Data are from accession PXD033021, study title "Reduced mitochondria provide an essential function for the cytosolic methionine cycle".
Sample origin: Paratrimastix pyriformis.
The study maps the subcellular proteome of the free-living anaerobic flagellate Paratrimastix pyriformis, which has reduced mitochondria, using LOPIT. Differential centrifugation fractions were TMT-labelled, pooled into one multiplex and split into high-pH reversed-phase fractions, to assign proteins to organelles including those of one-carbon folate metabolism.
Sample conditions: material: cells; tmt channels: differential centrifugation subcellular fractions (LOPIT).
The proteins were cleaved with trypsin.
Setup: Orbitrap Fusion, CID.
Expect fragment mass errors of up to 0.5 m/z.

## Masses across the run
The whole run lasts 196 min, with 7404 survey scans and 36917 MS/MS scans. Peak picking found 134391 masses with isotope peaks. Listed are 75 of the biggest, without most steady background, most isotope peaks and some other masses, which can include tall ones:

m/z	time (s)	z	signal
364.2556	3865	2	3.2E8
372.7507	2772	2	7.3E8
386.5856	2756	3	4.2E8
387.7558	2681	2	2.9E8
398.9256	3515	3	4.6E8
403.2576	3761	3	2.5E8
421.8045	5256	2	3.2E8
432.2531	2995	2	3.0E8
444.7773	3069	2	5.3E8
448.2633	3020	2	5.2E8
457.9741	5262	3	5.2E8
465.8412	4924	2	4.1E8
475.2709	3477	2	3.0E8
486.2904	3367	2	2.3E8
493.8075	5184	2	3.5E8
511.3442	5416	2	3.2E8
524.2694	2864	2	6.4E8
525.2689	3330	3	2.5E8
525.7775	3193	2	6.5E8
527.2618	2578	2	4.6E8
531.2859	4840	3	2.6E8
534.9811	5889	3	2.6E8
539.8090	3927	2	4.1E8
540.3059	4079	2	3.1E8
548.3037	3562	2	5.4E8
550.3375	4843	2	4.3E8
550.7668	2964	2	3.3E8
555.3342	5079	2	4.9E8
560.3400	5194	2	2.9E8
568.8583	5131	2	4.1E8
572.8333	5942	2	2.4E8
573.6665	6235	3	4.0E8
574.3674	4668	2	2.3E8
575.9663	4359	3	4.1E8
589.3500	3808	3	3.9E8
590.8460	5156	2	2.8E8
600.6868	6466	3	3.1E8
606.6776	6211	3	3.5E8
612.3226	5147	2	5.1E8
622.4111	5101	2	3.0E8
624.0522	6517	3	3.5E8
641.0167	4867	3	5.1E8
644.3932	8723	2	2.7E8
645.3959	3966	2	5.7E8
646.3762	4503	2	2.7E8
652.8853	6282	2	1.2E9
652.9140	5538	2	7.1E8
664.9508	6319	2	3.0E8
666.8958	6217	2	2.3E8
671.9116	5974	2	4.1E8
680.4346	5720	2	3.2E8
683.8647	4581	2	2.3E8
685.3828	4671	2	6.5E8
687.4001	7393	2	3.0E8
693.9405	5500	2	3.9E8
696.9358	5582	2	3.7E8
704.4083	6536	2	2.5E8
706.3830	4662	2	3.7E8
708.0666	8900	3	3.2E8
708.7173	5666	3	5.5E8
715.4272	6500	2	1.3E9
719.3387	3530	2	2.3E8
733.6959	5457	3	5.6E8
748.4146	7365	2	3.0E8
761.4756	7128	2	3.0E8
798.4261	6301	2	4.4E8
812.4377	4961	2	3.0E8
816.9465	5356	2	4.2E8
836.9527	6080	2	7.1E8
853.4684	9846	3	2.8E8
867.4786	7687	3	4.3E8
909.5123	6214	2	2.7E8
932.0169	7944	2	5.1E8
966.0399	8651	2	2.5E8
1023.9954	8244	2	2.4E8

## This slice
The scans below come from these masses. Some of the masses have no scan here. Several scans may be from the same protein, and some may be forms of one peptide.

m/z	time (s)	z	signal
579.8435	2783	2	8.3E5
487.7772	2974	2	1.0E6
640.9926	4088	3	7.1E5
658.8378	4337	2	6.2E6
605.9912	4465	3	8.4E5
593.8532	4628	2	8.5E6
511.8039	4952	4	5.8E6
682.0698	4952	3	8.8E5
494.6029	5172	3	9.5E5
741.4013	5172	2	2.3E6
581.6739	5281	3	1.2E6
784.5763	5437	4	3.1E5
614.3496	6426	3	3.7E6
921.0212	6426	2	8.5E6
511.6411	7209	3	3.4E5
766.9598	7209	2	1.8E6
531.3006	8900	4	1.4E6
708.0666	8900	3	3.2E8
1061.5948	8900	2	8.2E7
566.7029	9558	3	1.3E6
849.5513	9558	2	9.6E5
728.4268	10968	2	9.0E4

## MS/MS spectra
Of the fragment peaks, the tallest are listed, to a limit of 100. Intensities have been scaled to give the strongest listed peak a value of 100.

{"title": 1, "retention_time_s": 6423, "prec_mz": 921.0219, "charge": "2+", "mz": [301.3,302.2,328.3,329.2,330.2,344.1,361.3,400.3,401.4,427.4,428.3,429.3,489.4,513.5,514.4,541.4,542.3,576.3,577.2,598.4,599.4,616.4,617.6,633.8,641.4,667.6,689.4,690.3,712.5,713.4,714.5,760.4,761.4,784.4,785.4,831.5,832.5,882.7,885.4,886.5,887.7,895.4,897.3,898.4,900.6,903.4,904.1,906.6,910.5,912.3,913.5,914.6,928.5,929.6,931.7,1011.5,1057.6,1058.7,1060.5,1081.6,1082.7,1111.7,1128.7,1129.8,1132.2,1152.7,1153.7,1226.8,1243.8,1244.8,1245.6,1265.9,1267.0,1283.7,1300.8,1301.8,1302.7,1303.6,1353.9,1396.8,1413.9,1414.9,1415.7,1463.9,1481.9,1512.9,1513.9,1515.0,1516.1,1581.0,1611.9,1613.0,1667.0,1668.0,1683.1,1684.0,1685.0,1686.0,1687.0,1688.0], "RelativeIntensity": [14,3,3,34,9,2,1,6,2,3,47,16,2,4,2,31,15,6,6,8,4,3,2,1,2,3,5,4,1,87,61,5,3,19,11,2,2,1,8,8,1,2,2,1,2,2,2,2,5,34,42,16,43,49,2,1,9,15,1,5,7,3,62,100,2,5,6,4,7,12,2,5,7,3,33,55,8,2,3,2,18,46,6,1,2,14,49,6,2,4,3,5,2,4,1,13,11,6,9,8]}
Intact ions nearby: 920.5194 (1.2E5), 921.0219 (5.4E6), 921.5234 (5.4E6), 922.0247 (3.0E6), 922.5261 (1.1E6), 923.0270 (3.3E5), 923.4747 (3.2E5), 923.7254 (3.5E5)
Proposed peptide: (tmt)-VVIGDAEPAALSQVSR, 0.99
Source protein: C2H2-type zinc finger transcription factor (PAPYR_2400, A0ABQ8US40)
Labelled peaks: b5 713.4, y11 1128.7, b2 428.3, y9 928.5, b7 913.5, prec-H2O²⁺ 912.3, b1 329.2, y13 1300.8, b3 541.4, b6 784.4, y14 1413.9, b7 iso1 914.6, b2 iso1 429.3, b3 iso1 542.3, y15 1512.9, a1 301.3, b6 iso1 785.4, y10 1057.6, b4 598.4, y12 1243.8, y5 576.3, a2 400.3, y6 689.4, y7 760.4, b10 1152.7, b11 1265.9, b9 1081.6, y9-H2O 910.5, a3 513.5, y7 iso1 761.4, y13-NH3 1283.7, b15 1667.0

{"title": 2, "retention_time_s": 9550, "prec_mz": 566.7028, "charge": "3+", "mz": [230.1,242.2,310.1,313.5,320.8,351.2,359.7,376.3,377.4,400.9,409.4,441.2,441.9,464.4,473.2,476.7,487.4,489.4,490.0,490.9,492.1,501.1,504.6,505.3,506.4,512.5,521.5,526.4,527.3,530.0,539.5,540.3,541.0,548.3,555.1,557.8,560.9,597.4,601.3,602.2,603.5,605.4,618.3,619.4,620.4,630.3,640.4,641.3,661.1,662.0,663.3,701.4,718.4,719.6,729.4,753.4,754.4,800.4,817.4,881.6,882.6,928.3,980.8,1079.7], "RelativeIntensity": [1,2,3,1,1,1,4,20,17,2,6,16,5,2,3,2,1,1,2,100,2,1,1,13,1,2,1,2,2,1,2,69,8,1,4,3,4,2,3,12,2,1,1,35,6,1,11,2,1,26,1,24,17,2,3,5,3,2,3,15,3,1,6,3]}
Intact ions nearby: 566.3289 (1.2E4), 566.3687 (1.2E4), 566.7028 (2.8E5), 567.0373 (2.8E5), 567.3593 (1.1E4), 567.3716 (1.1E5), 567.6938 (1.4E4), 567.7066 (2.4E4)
Proposed peptide: (tmt)-LLALLQVVNEK(tmt), 0.99
Source protein: U4/U6 small nuclear ribonucleoprotein PRP31 (PAPYR_12034, A0ABQ8U9I8)
Labelled peaks: b7²⁺ 490.9, b8²⁺ 540.3, y3 619.4, b10²⁺ 662.0, y4-NH3 701.4, y1 376.3, y4 718.4, b6²⁺ 441.2, b6 881.6, y2 505.3, b4 640.4, b7 980.8, y5²⁺ 409.4, y3 iso1 620.4, b5 753.4, y4²⁺ 359.7, y3-H2O 601.3, b6 iso1 882.6, y6²⁺ 473.2, y5 817.4, y3²⁺ 310.1, b5 iso1 754.4, b8 1079.7, b3 527.3, b4 iso1 641.3, y4 iso1 719.6, y2 iso1 506.4

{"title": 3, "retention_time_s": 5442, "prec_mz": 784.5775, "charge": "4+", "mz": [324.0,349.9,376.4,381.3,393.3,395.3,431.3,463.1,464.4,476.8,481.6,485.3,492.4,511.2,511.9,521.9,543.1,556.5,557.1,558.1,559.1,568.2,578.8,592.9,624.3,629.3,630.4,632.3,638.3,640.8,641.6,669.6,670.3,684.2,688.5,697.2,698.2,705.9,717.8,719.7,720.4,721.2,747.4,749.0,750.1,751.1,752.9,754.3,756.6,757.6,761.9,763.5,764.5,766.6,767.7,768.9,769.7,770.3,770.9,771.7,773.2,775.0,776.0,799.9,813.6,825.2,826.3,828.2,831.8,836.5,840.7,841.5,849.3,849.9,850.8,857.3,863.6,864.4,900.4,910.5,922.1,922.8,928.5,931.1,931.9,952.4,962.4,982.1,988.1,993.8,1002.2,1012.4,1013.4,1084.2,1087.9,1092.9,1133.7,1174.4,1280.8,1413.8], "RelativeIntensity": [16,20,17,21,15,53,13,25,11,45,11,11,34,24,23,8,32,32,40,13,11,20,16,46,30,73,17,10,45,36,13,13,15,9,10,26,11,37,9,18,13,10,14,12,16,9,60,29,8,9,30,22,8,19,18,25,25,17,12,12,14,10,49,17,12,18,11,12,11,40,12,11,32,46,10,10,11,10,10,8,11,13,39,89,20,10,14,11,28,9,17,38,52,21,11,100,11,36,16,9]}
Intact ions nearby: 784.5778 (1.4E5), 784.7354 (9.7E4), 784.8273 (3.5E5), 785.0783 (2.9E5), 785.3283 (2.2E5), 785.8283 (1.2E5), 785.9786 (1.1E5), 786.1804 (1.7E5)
Proposed peptide: (tmt)-YVHC(cam)YC(cam)YYC(cam)GAEFGNHQEMFDR, 0.99
Source protein: C2H2-type zinc finger transcription factor (PAPYR_2400, A0ABQ8US40)
Labelled peaks: y17²⁺ 1092.9, y15²⁺ 931.1, b3 629.3, b4²⁺ 395.3, b7²⁺ 638.3, b5²⁺ 476.8, b6²⁺ 557.1, y19³⁺ 836.5, b12²⁺ 928.5, y16²⁺ 1012.4, y18²⁺ 1174.4, y10²⁺ 640.8, b2 492.4, y14²⁺ 849.3, y5 697.2, y13²⁺ 769.7, y4 568.2, y6 825.2, b3 iso1 630.4, b13²⁺ 1002.2, b9²⁺ 799.9, b1 393.3, y7 962.4, y9 1133.7, y6 iso1 826.3, a2 464.4, y5 iso1 698.2, b5 952.4

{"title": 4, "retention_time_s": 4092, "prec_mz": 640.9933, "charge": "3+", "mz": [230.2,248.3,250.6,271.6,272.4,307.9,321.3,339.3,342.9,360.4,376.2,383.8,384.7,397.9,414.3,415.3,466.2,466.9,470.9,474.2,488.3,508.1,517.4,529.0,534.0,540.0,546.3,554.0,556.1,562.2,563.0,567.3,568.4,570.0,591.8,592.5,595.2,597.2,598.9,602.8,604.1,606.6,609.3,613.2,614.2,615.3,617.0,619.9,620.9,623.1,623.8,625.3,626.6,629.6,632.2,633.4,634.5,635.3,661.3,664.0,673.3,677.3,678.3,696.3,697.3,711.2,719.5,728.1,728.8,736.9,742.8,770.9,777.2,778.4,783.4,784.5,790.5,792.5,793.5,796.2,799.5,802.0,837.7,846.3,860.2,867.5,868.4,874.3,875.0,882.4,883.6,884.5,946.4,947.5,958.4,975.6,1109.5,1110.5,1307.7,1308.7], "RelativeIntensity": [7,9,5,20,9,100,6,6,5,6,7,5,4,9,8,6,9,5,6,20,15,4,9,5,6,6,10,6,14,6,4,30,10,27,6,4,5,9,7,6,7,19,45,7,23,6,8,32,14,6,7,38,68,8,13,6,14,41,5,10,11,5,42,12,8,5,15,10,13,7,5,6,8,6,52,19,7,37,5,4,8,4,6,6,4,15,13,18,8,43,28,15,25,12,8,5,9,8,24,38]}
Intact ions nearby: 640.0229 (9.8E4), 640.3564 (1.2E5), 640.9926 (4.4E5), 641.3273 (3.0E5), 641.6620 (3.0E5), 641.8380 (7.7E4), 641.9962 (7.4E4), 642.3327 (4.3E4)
Proposed peptide: (tmt)-IRDPTYYSETQYR, 0.99
Source protein: Uncharacterized protein (PAPYR_1286, A0ABQ8UUR5)
Labelled peaks: b3²⁺ 307.9, y6 783.4, b9²⁺ 678.3, prec-H2O³⁺ 635.3, b11²⁺ 792.5, y4 567.3, b7²⁺ 570.0, y7 946.4, y10 1307.7, y6 iso1 784.5, b12²⁺ 874.3, b6²⁺ 488.3, b10-H2O²⁺ 719.5, b10²⁺ 728.8, y7 iso1 947.5, y5 696.3, y4 iso1 568.4, y8-H2O²⁺ 546.3, y3 466.2, y8 1109.5, b6 975.6

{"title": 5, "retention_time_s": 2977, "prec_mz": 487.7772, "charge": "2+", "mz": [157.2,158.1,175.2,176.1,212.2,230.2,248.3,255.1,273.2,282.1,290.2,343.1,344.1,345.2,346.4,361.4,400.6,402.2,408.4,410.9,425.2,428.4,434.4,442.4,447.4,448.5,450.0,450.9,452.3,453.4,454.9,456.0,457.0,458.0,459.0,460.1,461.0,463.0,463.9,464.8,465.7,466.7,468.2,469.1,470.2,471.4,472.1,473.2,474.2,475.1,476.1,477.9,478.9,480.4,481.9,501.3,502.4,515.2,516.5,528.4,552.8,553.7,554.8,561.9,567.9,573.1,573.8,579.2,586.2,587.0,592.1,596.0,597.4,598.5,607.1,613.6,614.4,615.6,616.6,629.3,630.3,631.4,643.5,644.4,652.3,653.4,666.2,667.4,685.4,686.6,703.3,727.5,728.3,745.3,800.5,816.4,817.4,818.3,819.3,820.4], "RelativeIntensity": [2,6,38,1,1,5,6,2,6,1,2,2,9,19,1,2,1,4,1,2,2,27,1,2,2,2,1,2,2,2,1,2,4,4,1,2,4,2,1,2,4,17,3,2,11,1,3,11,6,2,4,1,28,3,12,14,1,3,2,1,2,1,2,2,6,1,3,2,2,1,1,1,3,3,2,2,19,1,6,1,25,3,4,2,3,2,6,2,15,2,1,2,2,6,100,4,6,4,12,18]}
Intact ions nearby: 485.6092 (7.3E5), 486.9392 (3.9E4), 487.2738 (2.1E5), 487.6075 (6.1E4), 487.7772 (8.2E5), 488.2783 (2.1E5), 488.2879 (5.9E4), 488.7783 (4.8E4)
Proposed peptide: (tmt)-DGVIAN(deam)R, 0.99
Source protein: 60S ribosomal protein L9 (PAPYR_7380, A0ABQ8UD58)
Labelled peaks: b6 800.5, y1 175.2, prec-H2O²⁺ 478.9, y6 630.3, b4 614.4, b1 345.2, b5 685.4, b3 501.3, a3 473.2, y3-NH3 344.1, y1-NH3 158.1, y2-NH3 273.2, b2 402.2, y6 iso1 631.4, y3 361.4, y1-H2O 157.2, b4 iso1 615.6, b3 iso1 502.4

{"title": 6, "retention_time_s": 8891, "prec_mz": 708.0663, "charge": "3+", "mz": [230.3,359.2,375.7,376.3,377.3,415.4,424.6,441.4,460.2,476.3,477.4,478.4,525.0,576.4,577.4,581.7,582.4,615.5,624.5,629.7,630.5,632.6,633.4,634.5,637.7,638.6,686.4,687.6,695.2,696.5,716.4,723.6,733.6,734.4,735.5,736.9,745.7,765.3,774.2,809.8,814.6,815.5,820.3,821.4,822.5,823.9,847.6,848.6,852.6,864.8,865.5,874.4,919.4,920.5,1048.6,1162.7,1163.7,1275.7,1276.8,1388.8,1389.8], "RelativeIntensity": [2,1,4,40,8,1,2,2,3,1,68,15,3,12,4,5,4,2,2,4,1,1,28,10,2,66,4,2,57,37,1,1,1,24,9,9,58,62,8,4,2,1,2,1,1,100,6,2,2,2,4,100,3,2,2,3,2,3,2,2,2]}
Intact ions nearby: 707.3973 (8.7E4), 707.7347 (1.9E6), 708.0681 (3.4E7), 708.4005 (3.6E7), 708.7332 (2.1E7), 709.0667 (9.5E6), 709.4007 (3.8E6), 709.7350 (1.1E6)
Proposed peptide: (tmt)-TLC(cam)SEVENLITGVTK(tmt), 0.99
Source protein: 60S ribosomal protein L9 (PAPYR_7380, A0ABQ8UD58)
Labelled peaks: b14²⁺ 874.4, b13²⁺ 823.9, y2 477.4, b9²⁺ 638.6, b12-H2O²⁺ 765.3, b11²⁺ 745.7, b10²⁺ 695.2, y1 376.3, y4 633.4, y5 734.4, y2 iso1 478.4, y3 or a3 576.4, y4 iso1 634.5, b11-H2O²⁺ or b11-NH3²⁺ 736.9, y5 iso1 735.5, b12²⁺ 774.2, y1 iso1 377.3, y6 847.6, b8²⁺ 581.7, b6 919.4, b7²⁺ 525.0, b8 1162.7, b9 1275.7, b7 1048.6, y6 iso1 848.6, b5 820.3, b9 iso1 1276.8, y4-H2O 615.5, b6 iso1 920.5, b8 iso1 1163.7, b10 1388.8, b5 iso1 821.4

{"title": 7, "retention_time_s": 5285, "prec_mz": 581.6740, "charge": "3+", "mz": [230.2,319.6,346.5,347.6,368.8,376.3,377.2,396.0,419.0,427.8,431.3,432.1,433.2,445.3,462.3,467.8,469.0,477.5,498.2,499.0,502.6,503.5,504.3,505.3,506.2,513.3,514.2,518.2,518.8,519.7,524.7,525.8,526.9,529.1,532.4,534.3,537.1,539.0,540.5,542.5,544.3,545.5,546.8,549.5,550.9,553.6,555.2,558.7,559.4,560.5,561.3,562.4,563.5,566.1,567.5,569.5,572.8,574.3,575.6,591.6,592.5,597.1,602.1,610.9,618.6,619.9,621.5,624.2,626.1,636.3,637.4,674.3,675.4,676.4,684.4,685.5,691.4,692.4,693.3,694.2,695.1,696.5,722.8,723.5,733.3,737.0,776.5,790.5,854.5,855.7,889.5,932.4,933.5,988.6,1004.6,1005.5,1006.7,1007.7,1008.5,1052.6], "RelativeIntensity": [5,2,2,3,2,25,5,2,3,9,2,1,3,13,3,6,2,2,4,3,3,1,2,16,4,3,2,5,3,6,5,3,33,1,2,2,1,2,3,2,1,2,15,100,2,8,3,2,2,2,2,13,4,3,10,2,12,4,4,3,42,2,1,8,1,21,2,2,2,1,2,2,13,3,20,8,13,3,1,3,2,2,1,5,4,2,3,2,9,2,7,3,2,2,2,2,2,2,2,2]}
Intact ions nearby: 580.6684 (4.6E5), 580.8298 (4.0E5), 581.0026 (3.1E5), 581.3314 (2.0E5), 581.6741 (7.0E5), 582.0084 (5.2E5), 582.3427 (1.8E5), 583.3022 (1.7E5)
Proposed peptide: K(tmt)FLDGVYVSEK(tmt), 0.90
Source protein: 60S ribosomal protein L9 (PAPYR_7380, A0ABQ8UD58)
Labelled peaks: y3 592.5, b7²⁺ 526.9, y1 376.3, y9²⁺ or b9²⁺ 619.9, b10²⁺ or y10-H2O²⁺ 684.4, y2 505.3, b10-H2O²⁺ 675.4, b6²⁺ 445.3, y4 691.4, b8-H2O²⁺ 567.5, y5²⁺ 427.8, y5 854.5, b9-H2O²⁺ or y9-H2O²⁺ 610.9, b6 889.5, y1 iso1 377.2, y3-H2O 574.3, y2 iso1 506.2, y4 iso1 692.4

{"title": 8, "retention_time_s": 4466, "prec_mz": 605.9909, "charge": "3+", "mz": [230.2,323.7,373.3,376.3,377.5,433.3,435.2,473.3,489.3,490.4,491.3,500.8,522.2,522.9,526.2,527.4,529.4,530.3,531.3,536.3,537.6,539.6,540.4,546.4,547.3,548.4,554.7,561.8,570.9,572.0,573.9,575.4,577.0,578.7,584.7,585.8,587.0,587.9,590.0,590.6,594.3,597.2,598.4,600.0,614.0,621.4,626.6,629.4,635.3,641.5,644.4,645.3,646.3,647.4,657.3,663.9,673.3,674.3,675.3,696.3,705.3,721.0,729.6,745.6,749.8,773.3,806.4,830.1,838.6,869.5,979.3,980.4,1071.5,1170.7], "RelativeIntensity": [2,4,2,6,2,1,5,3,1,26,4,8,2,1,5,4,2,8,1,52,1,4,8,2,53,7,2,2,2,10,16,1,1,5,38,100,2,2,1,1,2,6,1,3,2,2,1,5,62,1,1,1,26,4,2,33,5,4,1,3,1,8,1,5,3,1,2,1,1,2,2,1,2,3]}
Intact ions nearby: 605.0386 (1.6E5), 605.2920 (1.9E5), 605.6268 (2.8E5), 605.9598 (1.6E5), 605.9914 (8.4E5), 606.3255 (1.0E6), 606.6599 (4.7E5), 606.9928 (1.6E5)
Proposed peptide: (tmt)-HC(cam)NLDMAVVGNK(tmt), 0.99
Source protein: 60S ribosomal protein L9 (PAPYR_7380, A0ABQ8UD58)
Labelled peaks: b8²⁺ 585.8, b9²⁺ 635.3, y3 547.3, b7²⁺ 536.3, b10²⁺ 663.9, y2 490.4, y4 646.3, b6²⁺ 500.8, y3-NH3 530.3, b11²⁺ 721.0, y3 iso1 548.4, y1 376.3, y5 745.6, b5²⁺ 435.2, y4-NH3 629.4, y2 iso1 491.3, y4²⁺ 323.7, y4 iso1 647.4, y2-NH3 473.3, b8 1170.7, b7 1071.5, y1 iso1 377.5, y3-NH3 iso1 531.3

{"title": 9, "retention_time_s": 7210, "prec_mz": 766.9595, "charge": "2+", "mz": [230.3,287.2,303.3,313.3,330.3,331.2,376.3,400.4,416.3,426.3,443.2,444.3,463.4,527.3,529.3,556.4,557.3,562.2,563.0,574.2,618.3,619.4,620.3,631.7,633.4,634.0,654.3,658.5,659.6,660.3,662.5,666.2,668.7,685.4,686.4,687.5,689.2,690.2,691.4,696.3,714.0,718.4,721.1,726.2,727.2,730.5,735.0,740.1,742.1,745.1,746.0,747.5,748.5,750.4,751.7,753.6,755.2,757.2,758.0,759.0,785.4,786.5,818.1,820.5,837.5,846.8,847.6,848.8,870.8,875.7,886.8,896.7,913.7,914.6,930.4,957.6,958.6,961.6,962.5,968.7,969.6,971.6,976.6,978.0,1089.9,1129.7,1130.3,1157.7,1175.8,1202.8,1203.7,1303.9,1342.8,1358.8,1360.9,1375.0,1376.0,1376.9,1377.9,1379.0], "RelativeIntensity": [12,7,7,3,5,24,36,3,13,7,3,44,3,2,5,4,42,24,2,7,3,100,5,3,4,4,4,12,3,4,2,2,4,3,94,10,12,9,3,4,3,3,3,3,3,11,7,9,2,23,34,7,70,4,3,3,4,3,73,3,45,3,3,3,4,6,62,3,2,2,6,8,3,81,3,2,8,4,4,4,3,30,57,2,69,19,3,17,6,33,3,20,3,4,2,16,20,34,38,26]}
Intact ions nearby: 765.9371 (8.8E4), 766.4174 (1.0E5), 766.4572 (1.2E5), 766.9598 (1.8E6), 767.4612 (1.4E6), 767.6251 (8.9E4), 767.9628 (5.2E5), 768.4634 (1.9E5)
Proposed peptide: (tmt)-TILEVEGWK(tmt), 0.99
Source protein: Uncharacterized protein (PAPYR_1286, A0ABQ8UUR5)
Labelled peaks: y3 619.4, b4 686.4, b6 914.6, prec-H2O²⁺ 758.0, y4 748.5, y5 847.6, y6 976.6, b5 785.4, b2 444.3, b3 557.3, y1 376.3, y8 1202.8, b7 971.6, y2 562.2, b1 331.2, a8 1129.7, b8 1157.7, a2 416.3, a4 658.5, y4-H2O 730.5, b4 iso1 687.5, y6-H2O 958.6, a1 303.3, b2-H2O 426.3, y3 iso1 620.3, y8 iso1 1203.7, b5 iso1 786.5

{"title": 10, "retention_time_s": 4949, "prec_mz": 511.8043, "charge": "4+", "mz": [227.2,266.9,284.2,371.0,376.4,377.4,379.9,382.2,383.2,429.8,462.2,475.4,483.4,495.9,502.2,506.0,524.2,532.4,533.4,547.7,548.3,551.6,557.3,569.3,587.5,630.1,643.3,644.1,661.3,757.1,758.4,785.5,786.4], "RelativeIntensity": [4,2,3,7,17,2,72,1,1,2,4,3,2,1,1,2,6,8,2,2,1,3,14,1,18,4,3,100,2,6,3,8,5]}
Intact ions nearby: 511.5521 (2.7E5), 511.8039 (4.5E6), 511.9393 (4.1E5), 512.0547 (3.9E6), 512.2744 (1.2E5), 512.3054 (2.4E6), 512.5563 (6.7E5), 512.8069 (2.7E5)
Proposed peptide: (tmt)-LLHAHDSVAIPEGVK(tmt), 0.99
Source protein: 60S ribosomal protein L9 (PAPYR_7380, A0ABQ8UD58)
Labelled peaks: b10²⁺ 644.1, y5²⁺ 379.9, b9²⁺ 587.5, y1 376.4, b14³⁺ 557.3, y3 532.4, b13²⁺ 785.5, b12²⁺ 757.1, y2 475.4, y5 758.4, y4 661.3, y1 iso1 377.4, y3 iso1 533.4

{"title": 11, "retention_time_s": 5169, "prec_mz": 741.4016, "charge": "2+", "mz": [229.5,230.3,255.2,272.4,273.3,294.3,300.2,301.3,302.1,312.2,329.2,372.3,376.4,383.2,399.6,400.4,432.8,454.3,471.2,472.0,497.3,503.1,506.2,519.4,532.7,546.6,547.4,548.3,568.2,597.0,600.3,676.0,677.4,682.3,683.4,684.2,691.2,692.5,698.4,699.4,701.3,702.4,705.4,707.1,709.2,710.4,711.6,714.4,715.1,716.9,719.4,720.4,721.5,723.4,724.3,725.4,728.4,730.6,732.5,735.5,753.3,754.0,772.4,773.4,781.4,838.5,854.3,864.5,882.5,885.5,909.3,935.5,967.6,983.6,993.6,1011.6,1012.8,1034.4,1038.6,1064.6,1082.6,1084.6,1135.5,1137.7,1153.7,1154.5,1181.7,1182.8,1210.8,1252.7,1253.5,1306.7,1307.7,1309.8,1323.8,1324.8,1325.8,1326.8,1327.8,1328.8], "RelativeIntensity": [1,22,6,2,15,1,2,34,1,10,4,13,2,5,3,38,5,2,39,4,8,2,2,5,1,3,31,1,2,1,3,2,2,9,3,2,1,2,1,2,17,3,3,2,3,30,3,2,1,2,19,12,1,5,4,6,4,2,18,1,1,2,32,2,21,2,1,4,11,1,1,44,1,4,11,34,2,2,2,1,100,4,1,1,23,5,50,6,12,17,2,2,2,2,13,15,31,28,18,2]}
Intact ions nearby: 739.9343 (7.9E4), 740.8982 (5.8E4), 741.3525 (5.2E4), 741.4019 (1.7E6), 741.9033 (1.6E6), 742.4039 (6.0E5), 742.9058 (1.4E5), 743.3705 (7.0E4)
Proposed peptide: (tmt)-AVFYATEAAGPR, 0.99
Source protein: Uncharacterized protein (PAPYR_1286, A0ABQ8UUR5)
Labelled peaks: y10 1082.6, y11 1181.7, y9 935.5, y5 471.2, b2 or y4 400.4, b1 301.3, b7 1011.6, y8 772.4, b3 547.4, b4 710.4, b9 1153.7, b5 781.4, prec-H2O²⁺ 732.5, y7 701.3, a1 273.3, a2 372.3, b10 1210.8, b6 882.5, b7-H2O 993.6, y3-NH3 312.2, a4 682.3, y2-NH3 255.2, y11 iso1 1182.8, b9 iso1 1154.5, y4-NH3 383.2, a3 519.4, b6-H2O 864.5, y5 iso1 472.0, a7 983.6, y3 329.2, y6 600.3, y7 iso1 702.4, y5-NH3 454.3, b7 iso1 1012.8, y8 iso1 773.4, b3 iso1 548.3

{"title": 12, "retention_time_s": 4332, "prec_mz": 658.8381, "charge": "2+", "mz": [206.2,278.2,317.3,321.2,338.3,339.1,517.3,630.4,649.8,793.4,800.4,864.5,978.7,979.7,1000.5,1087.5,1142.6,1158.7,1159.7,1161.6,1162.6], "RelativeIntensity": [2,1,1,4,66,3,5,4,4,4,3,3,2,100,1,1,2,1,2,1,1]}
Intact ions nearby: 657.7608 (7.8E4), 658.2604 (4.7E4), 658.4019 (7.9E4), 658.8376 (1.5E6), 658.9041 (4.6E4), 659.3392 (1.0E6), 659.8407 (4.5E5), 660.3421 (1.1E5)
Proposed peptide: (tmt)-SAELYADYR, 0.99
Source protein: C2H2-type zinc finger transcription factor (PAPYR_2400, A0ABQ8US40)
Labelled peaks: b7 979.7, y2 338.3, b3 517.3, b4 630.4, y2-NH3 321.2, b5 793.4, prec-H2O²⁺ 649.8, b6 864.5, y6 800.4, b8 1142.6, b1 317.3, y8 1000.5

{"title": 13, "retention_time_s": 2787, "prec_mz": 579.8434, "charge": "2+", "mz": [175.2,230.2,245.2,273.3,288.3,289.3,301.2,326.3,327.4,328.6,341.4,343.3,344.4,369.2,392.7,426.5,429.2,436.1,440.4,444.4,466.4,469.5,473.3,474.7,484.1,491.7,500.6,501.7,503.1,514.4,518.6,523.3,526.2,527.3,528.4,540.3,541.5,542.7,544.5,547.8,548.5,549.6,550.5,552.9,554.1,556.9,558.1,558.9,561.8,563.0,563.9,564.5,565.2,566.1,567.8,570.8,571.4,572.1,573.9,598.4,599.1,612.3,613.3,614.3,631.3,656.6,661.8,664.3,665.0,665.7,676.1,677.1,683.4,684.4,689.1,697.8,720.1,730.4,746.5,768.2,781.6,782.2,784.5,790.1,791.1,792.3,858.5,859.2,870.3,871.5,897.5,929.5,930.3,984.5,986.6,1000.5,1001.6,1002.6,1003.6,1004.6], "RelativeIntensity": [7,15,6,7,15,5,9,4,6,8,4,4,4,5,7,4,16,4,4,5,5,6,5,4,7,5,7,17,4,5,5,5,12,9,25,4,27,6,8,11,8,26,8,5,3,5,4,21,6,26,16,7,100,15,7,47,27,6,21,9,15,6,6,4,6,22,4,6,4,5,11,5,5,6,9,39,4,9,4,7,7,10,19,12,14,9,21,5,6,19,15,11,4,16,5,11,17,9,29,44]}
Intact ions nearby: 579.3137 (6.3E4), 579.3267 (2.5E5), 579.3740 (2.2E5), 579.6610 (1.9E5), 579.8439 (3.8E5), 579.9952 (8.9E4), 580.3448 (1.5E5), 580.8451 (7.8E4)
Proposed peptide: (tmt)-AQVQQISR, 0.99
Source protein: 60S ribosomal protein L9 (PAPYR_7380, A0ABQ8UD58)
Labelled peaks: prec-H2O²⁺ 570.8, b3 528.4, y7 858.5, b5 784.5, b7 984.5, b2 429.2, b6 897.5, y6 730.4, b1 301.2, y1 175.2, a1 273.3, y5-H2O 613.3, y5 631.3, y2-NH3 245.2

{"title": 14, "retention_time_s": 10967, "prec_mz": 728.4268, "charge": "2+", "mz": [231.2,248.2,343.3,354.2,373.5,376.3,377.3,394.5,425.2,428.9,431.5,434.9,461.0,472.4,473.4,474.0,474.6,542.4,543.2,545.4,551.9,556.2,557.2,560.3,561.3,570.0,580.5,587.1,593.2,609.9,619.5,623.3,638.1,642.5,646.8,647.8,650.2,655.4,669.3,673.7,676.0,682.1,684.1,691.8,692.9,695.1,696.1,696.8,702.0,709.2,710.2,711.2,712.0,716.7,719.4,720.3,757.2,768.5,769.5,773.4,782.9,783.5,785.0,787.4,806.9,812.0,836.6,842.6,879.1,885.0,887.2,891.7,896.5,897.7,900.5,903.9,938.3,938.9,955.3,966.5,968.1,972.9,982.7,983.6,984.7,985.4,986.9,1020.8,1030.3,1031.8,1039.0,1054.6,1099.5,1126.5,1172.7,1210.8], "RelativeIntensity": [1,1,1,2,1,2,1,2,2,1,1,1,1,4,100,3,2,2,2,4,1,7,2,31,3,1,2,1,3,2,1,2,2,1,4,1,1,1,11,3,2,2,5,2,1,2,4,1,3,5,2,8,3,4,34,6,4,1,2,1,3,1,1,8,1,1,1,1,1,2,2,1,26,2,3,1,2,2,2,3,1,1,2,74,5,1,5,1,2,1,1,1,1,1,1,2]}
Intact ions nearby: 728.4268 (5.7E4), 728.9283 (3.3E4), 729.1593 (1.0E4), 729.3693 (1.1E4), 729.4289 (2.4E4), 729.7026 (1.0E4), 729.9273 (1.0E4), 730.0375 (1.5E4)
Proposed peptide: not identified

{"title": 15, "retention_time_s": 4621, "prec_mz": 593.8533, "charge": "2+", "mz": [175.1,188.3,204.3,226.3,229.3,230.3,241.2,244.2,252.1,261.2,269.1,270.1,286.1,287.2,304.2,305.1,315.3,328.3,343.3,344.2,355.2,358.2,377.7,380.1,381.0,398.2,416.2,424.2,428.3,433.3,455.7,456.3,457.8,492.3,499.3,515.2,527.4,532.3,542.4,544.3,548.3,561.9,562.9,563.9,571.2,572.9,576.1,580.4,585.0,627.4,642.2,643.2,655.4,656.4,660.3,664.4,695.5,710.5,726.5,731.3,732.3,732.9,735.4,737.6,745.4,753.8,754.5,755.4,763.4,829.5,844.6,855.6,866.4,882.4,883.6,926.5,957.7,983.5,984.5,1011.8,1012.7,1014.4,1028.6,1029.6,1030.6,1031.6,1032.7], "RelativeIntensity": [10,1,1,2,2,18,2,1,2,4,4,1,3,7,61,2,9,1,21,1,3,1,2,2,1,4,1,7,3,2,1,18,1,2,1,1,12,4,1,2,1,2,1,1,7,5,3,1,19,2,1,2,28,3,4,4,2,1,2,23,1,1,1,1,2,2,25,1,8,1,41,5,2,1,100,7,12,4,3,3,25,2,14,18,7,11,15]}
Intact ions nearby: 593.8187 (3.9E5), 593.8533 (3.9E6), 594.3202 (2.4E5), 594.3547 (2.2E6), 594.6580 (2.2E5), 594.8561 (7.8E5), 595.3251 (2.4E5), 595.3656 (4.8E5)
Proposed peptide: (tmt)-LIAQVEER, 0.99
Source protein: C2H2-type zinc finger transcription factor (PAPYR_2400, A0ABQ8US40)
Labelled peaks: b6 883.6, y2 304.2, y7 844.6, b4 655.4, b5 754.5, b7 1012.7, y6 731.3, b1 343.3, prec-H2O²⁺ 585.0, b2 456.3, b3 527.4, y1 175.1, a1 315.3, y2-NH3 287.2, a6 855.6, y5 660.3, y4 532.3, y2-H2O 286.1, a2 428.3, b4 iso1 656.4, y3 433.3, a5 726.5, b5 iso1 755.4, y6 iso1 732.3

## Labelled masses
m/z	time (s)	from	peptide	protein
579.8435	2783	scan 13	(tmt)-AQVQQISR	60S ribosomal protein L9 (A0ABQ8UD58)
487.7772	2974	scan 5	(tmt)-DGVIAN(deam)R	60S ribosomal protein L9 (A0ABQ8UD58)
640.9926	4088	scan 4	(tmt)-IRDPTYYSETQYR	Uncharacterized protein (A0ABQ8UUR5)
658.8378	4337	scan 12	(tmt)-SAELYADYR	C2H2-type zinc finger transcription factor (A0ABQ8US40)
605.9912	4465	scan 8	(tmt)-HC(cam)NLDMAVVGNK(tmt)	60S ribosomal protein L9 (A0ABQ8UD58)
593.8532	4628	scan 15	(tmt)-LIAQVEER	C2H2-type zinc finger transcription factor (A0ABQ8US40)
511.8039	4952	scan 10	(tmt)-LLHAHDSVAIPEGVK(tmt)	60S ribosomal protein L9 (A0ABQ8UD58)
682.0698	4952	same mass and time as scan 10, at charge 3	(tmt)-LLHAHDSVAIPEGVK(tmt)	60S ribosomal protein L9 (A0ABQ8UD58)
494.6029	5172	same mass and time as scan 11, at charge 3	(tmt)-AVFYATEAAGPR	Uncharacterized protein (A0ABQ8UUR5)
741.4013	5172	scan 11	(tmt)-AVFYATEAAGPR	Uncharacterized protein (A0ABQ8UUR5)
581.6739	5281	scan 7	K(tmt)FLDGVYVSEK(tmt)	60S ribosomal protein L9 (A0ABQ8UD58)
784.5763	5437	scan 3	(tmt)-YVHC(cam)YC(cam)YYC(cam)GAEFGNHQEMFDR	C2H2-type zinc finger transcription factor (A0ABQ8US40)
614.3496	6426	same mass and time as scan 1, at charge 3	(tmt)-VVIGDAEPAALSQVSR	C2H2-type zinc finger transcription factor (A0ABQ8US40)
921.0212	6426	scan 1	(tmt)-VVIGDAEPAALSQVSR	C2H2-type zinc finger transcription factor (A0ABQ8US40)
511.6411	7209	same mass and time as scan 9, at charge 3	(tmt)-TILEVEGWK(tmt)	Uncharacterized protein (A0ABQ8UUR5)
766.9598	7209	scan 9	(tmt)-TILEVEGWK(tmt)	Uncharacterized protein (A0ABQ8UUR5)
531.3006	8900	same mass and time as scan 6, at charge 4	(tmt)-TLC(cam)SEVENLITGVTK(tmt)	60S ribosomal protein L9 (A0ABQ8UD58)
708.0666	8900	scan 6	(tmt)-TLC(cam)SEVENLITGVTK(tmt)	60S ribosomal protein L9 (A0ABQ8UD58)
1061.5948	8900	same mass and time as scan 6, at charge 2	(tmt)-TLC(cam)SEVENLITGVTK(tmt)	60S ribosomal protein L9 (A0ABQ8UD58)
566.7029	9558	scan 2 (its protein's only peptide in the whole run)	(tmt)-LLALLQVVNEK(tmt)	U4/U6 small nuclear ribonucleoprotein PRP31 (A0ABQ8U9I8) (rests on one peptide)
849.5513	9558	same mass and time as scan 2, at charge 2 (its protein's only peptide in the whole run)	(tmt)-LLALLQVVNEK(tmt)	U4/U6 small nuclear ribonucleoprotein PRP31 (A0ABQ8U9I8) (rests on one peptide)
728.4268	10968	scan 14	unassigned	-

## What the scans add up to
- Scans 1, 3, 12 and 15: 4 peptides of C2H2-type zinc finger transcription factor (PAPYR_2400, A0ABQ8US40). These scans cover residues 32-40, 97-104, 199-214 and 359-380 of its 653 residues.
- Scans 4, 9 and 11: 3 peptides of Uncharacterized protein (PAPYR_1286, A0ABQ8UUR5). These scans cover residues 24-32, 121-132 and 169-181 of its 215 residues.
- Scans 5, 6, 7, 8, 10 and 13: 6 peptides of 60S ribosomal protein L9 (PAPYR_7380, A0ABQ8UD58). These scans cover residues 3-17, 40-51, 69-83, 127-133, 156-163 and 171-181 of its 187 residues.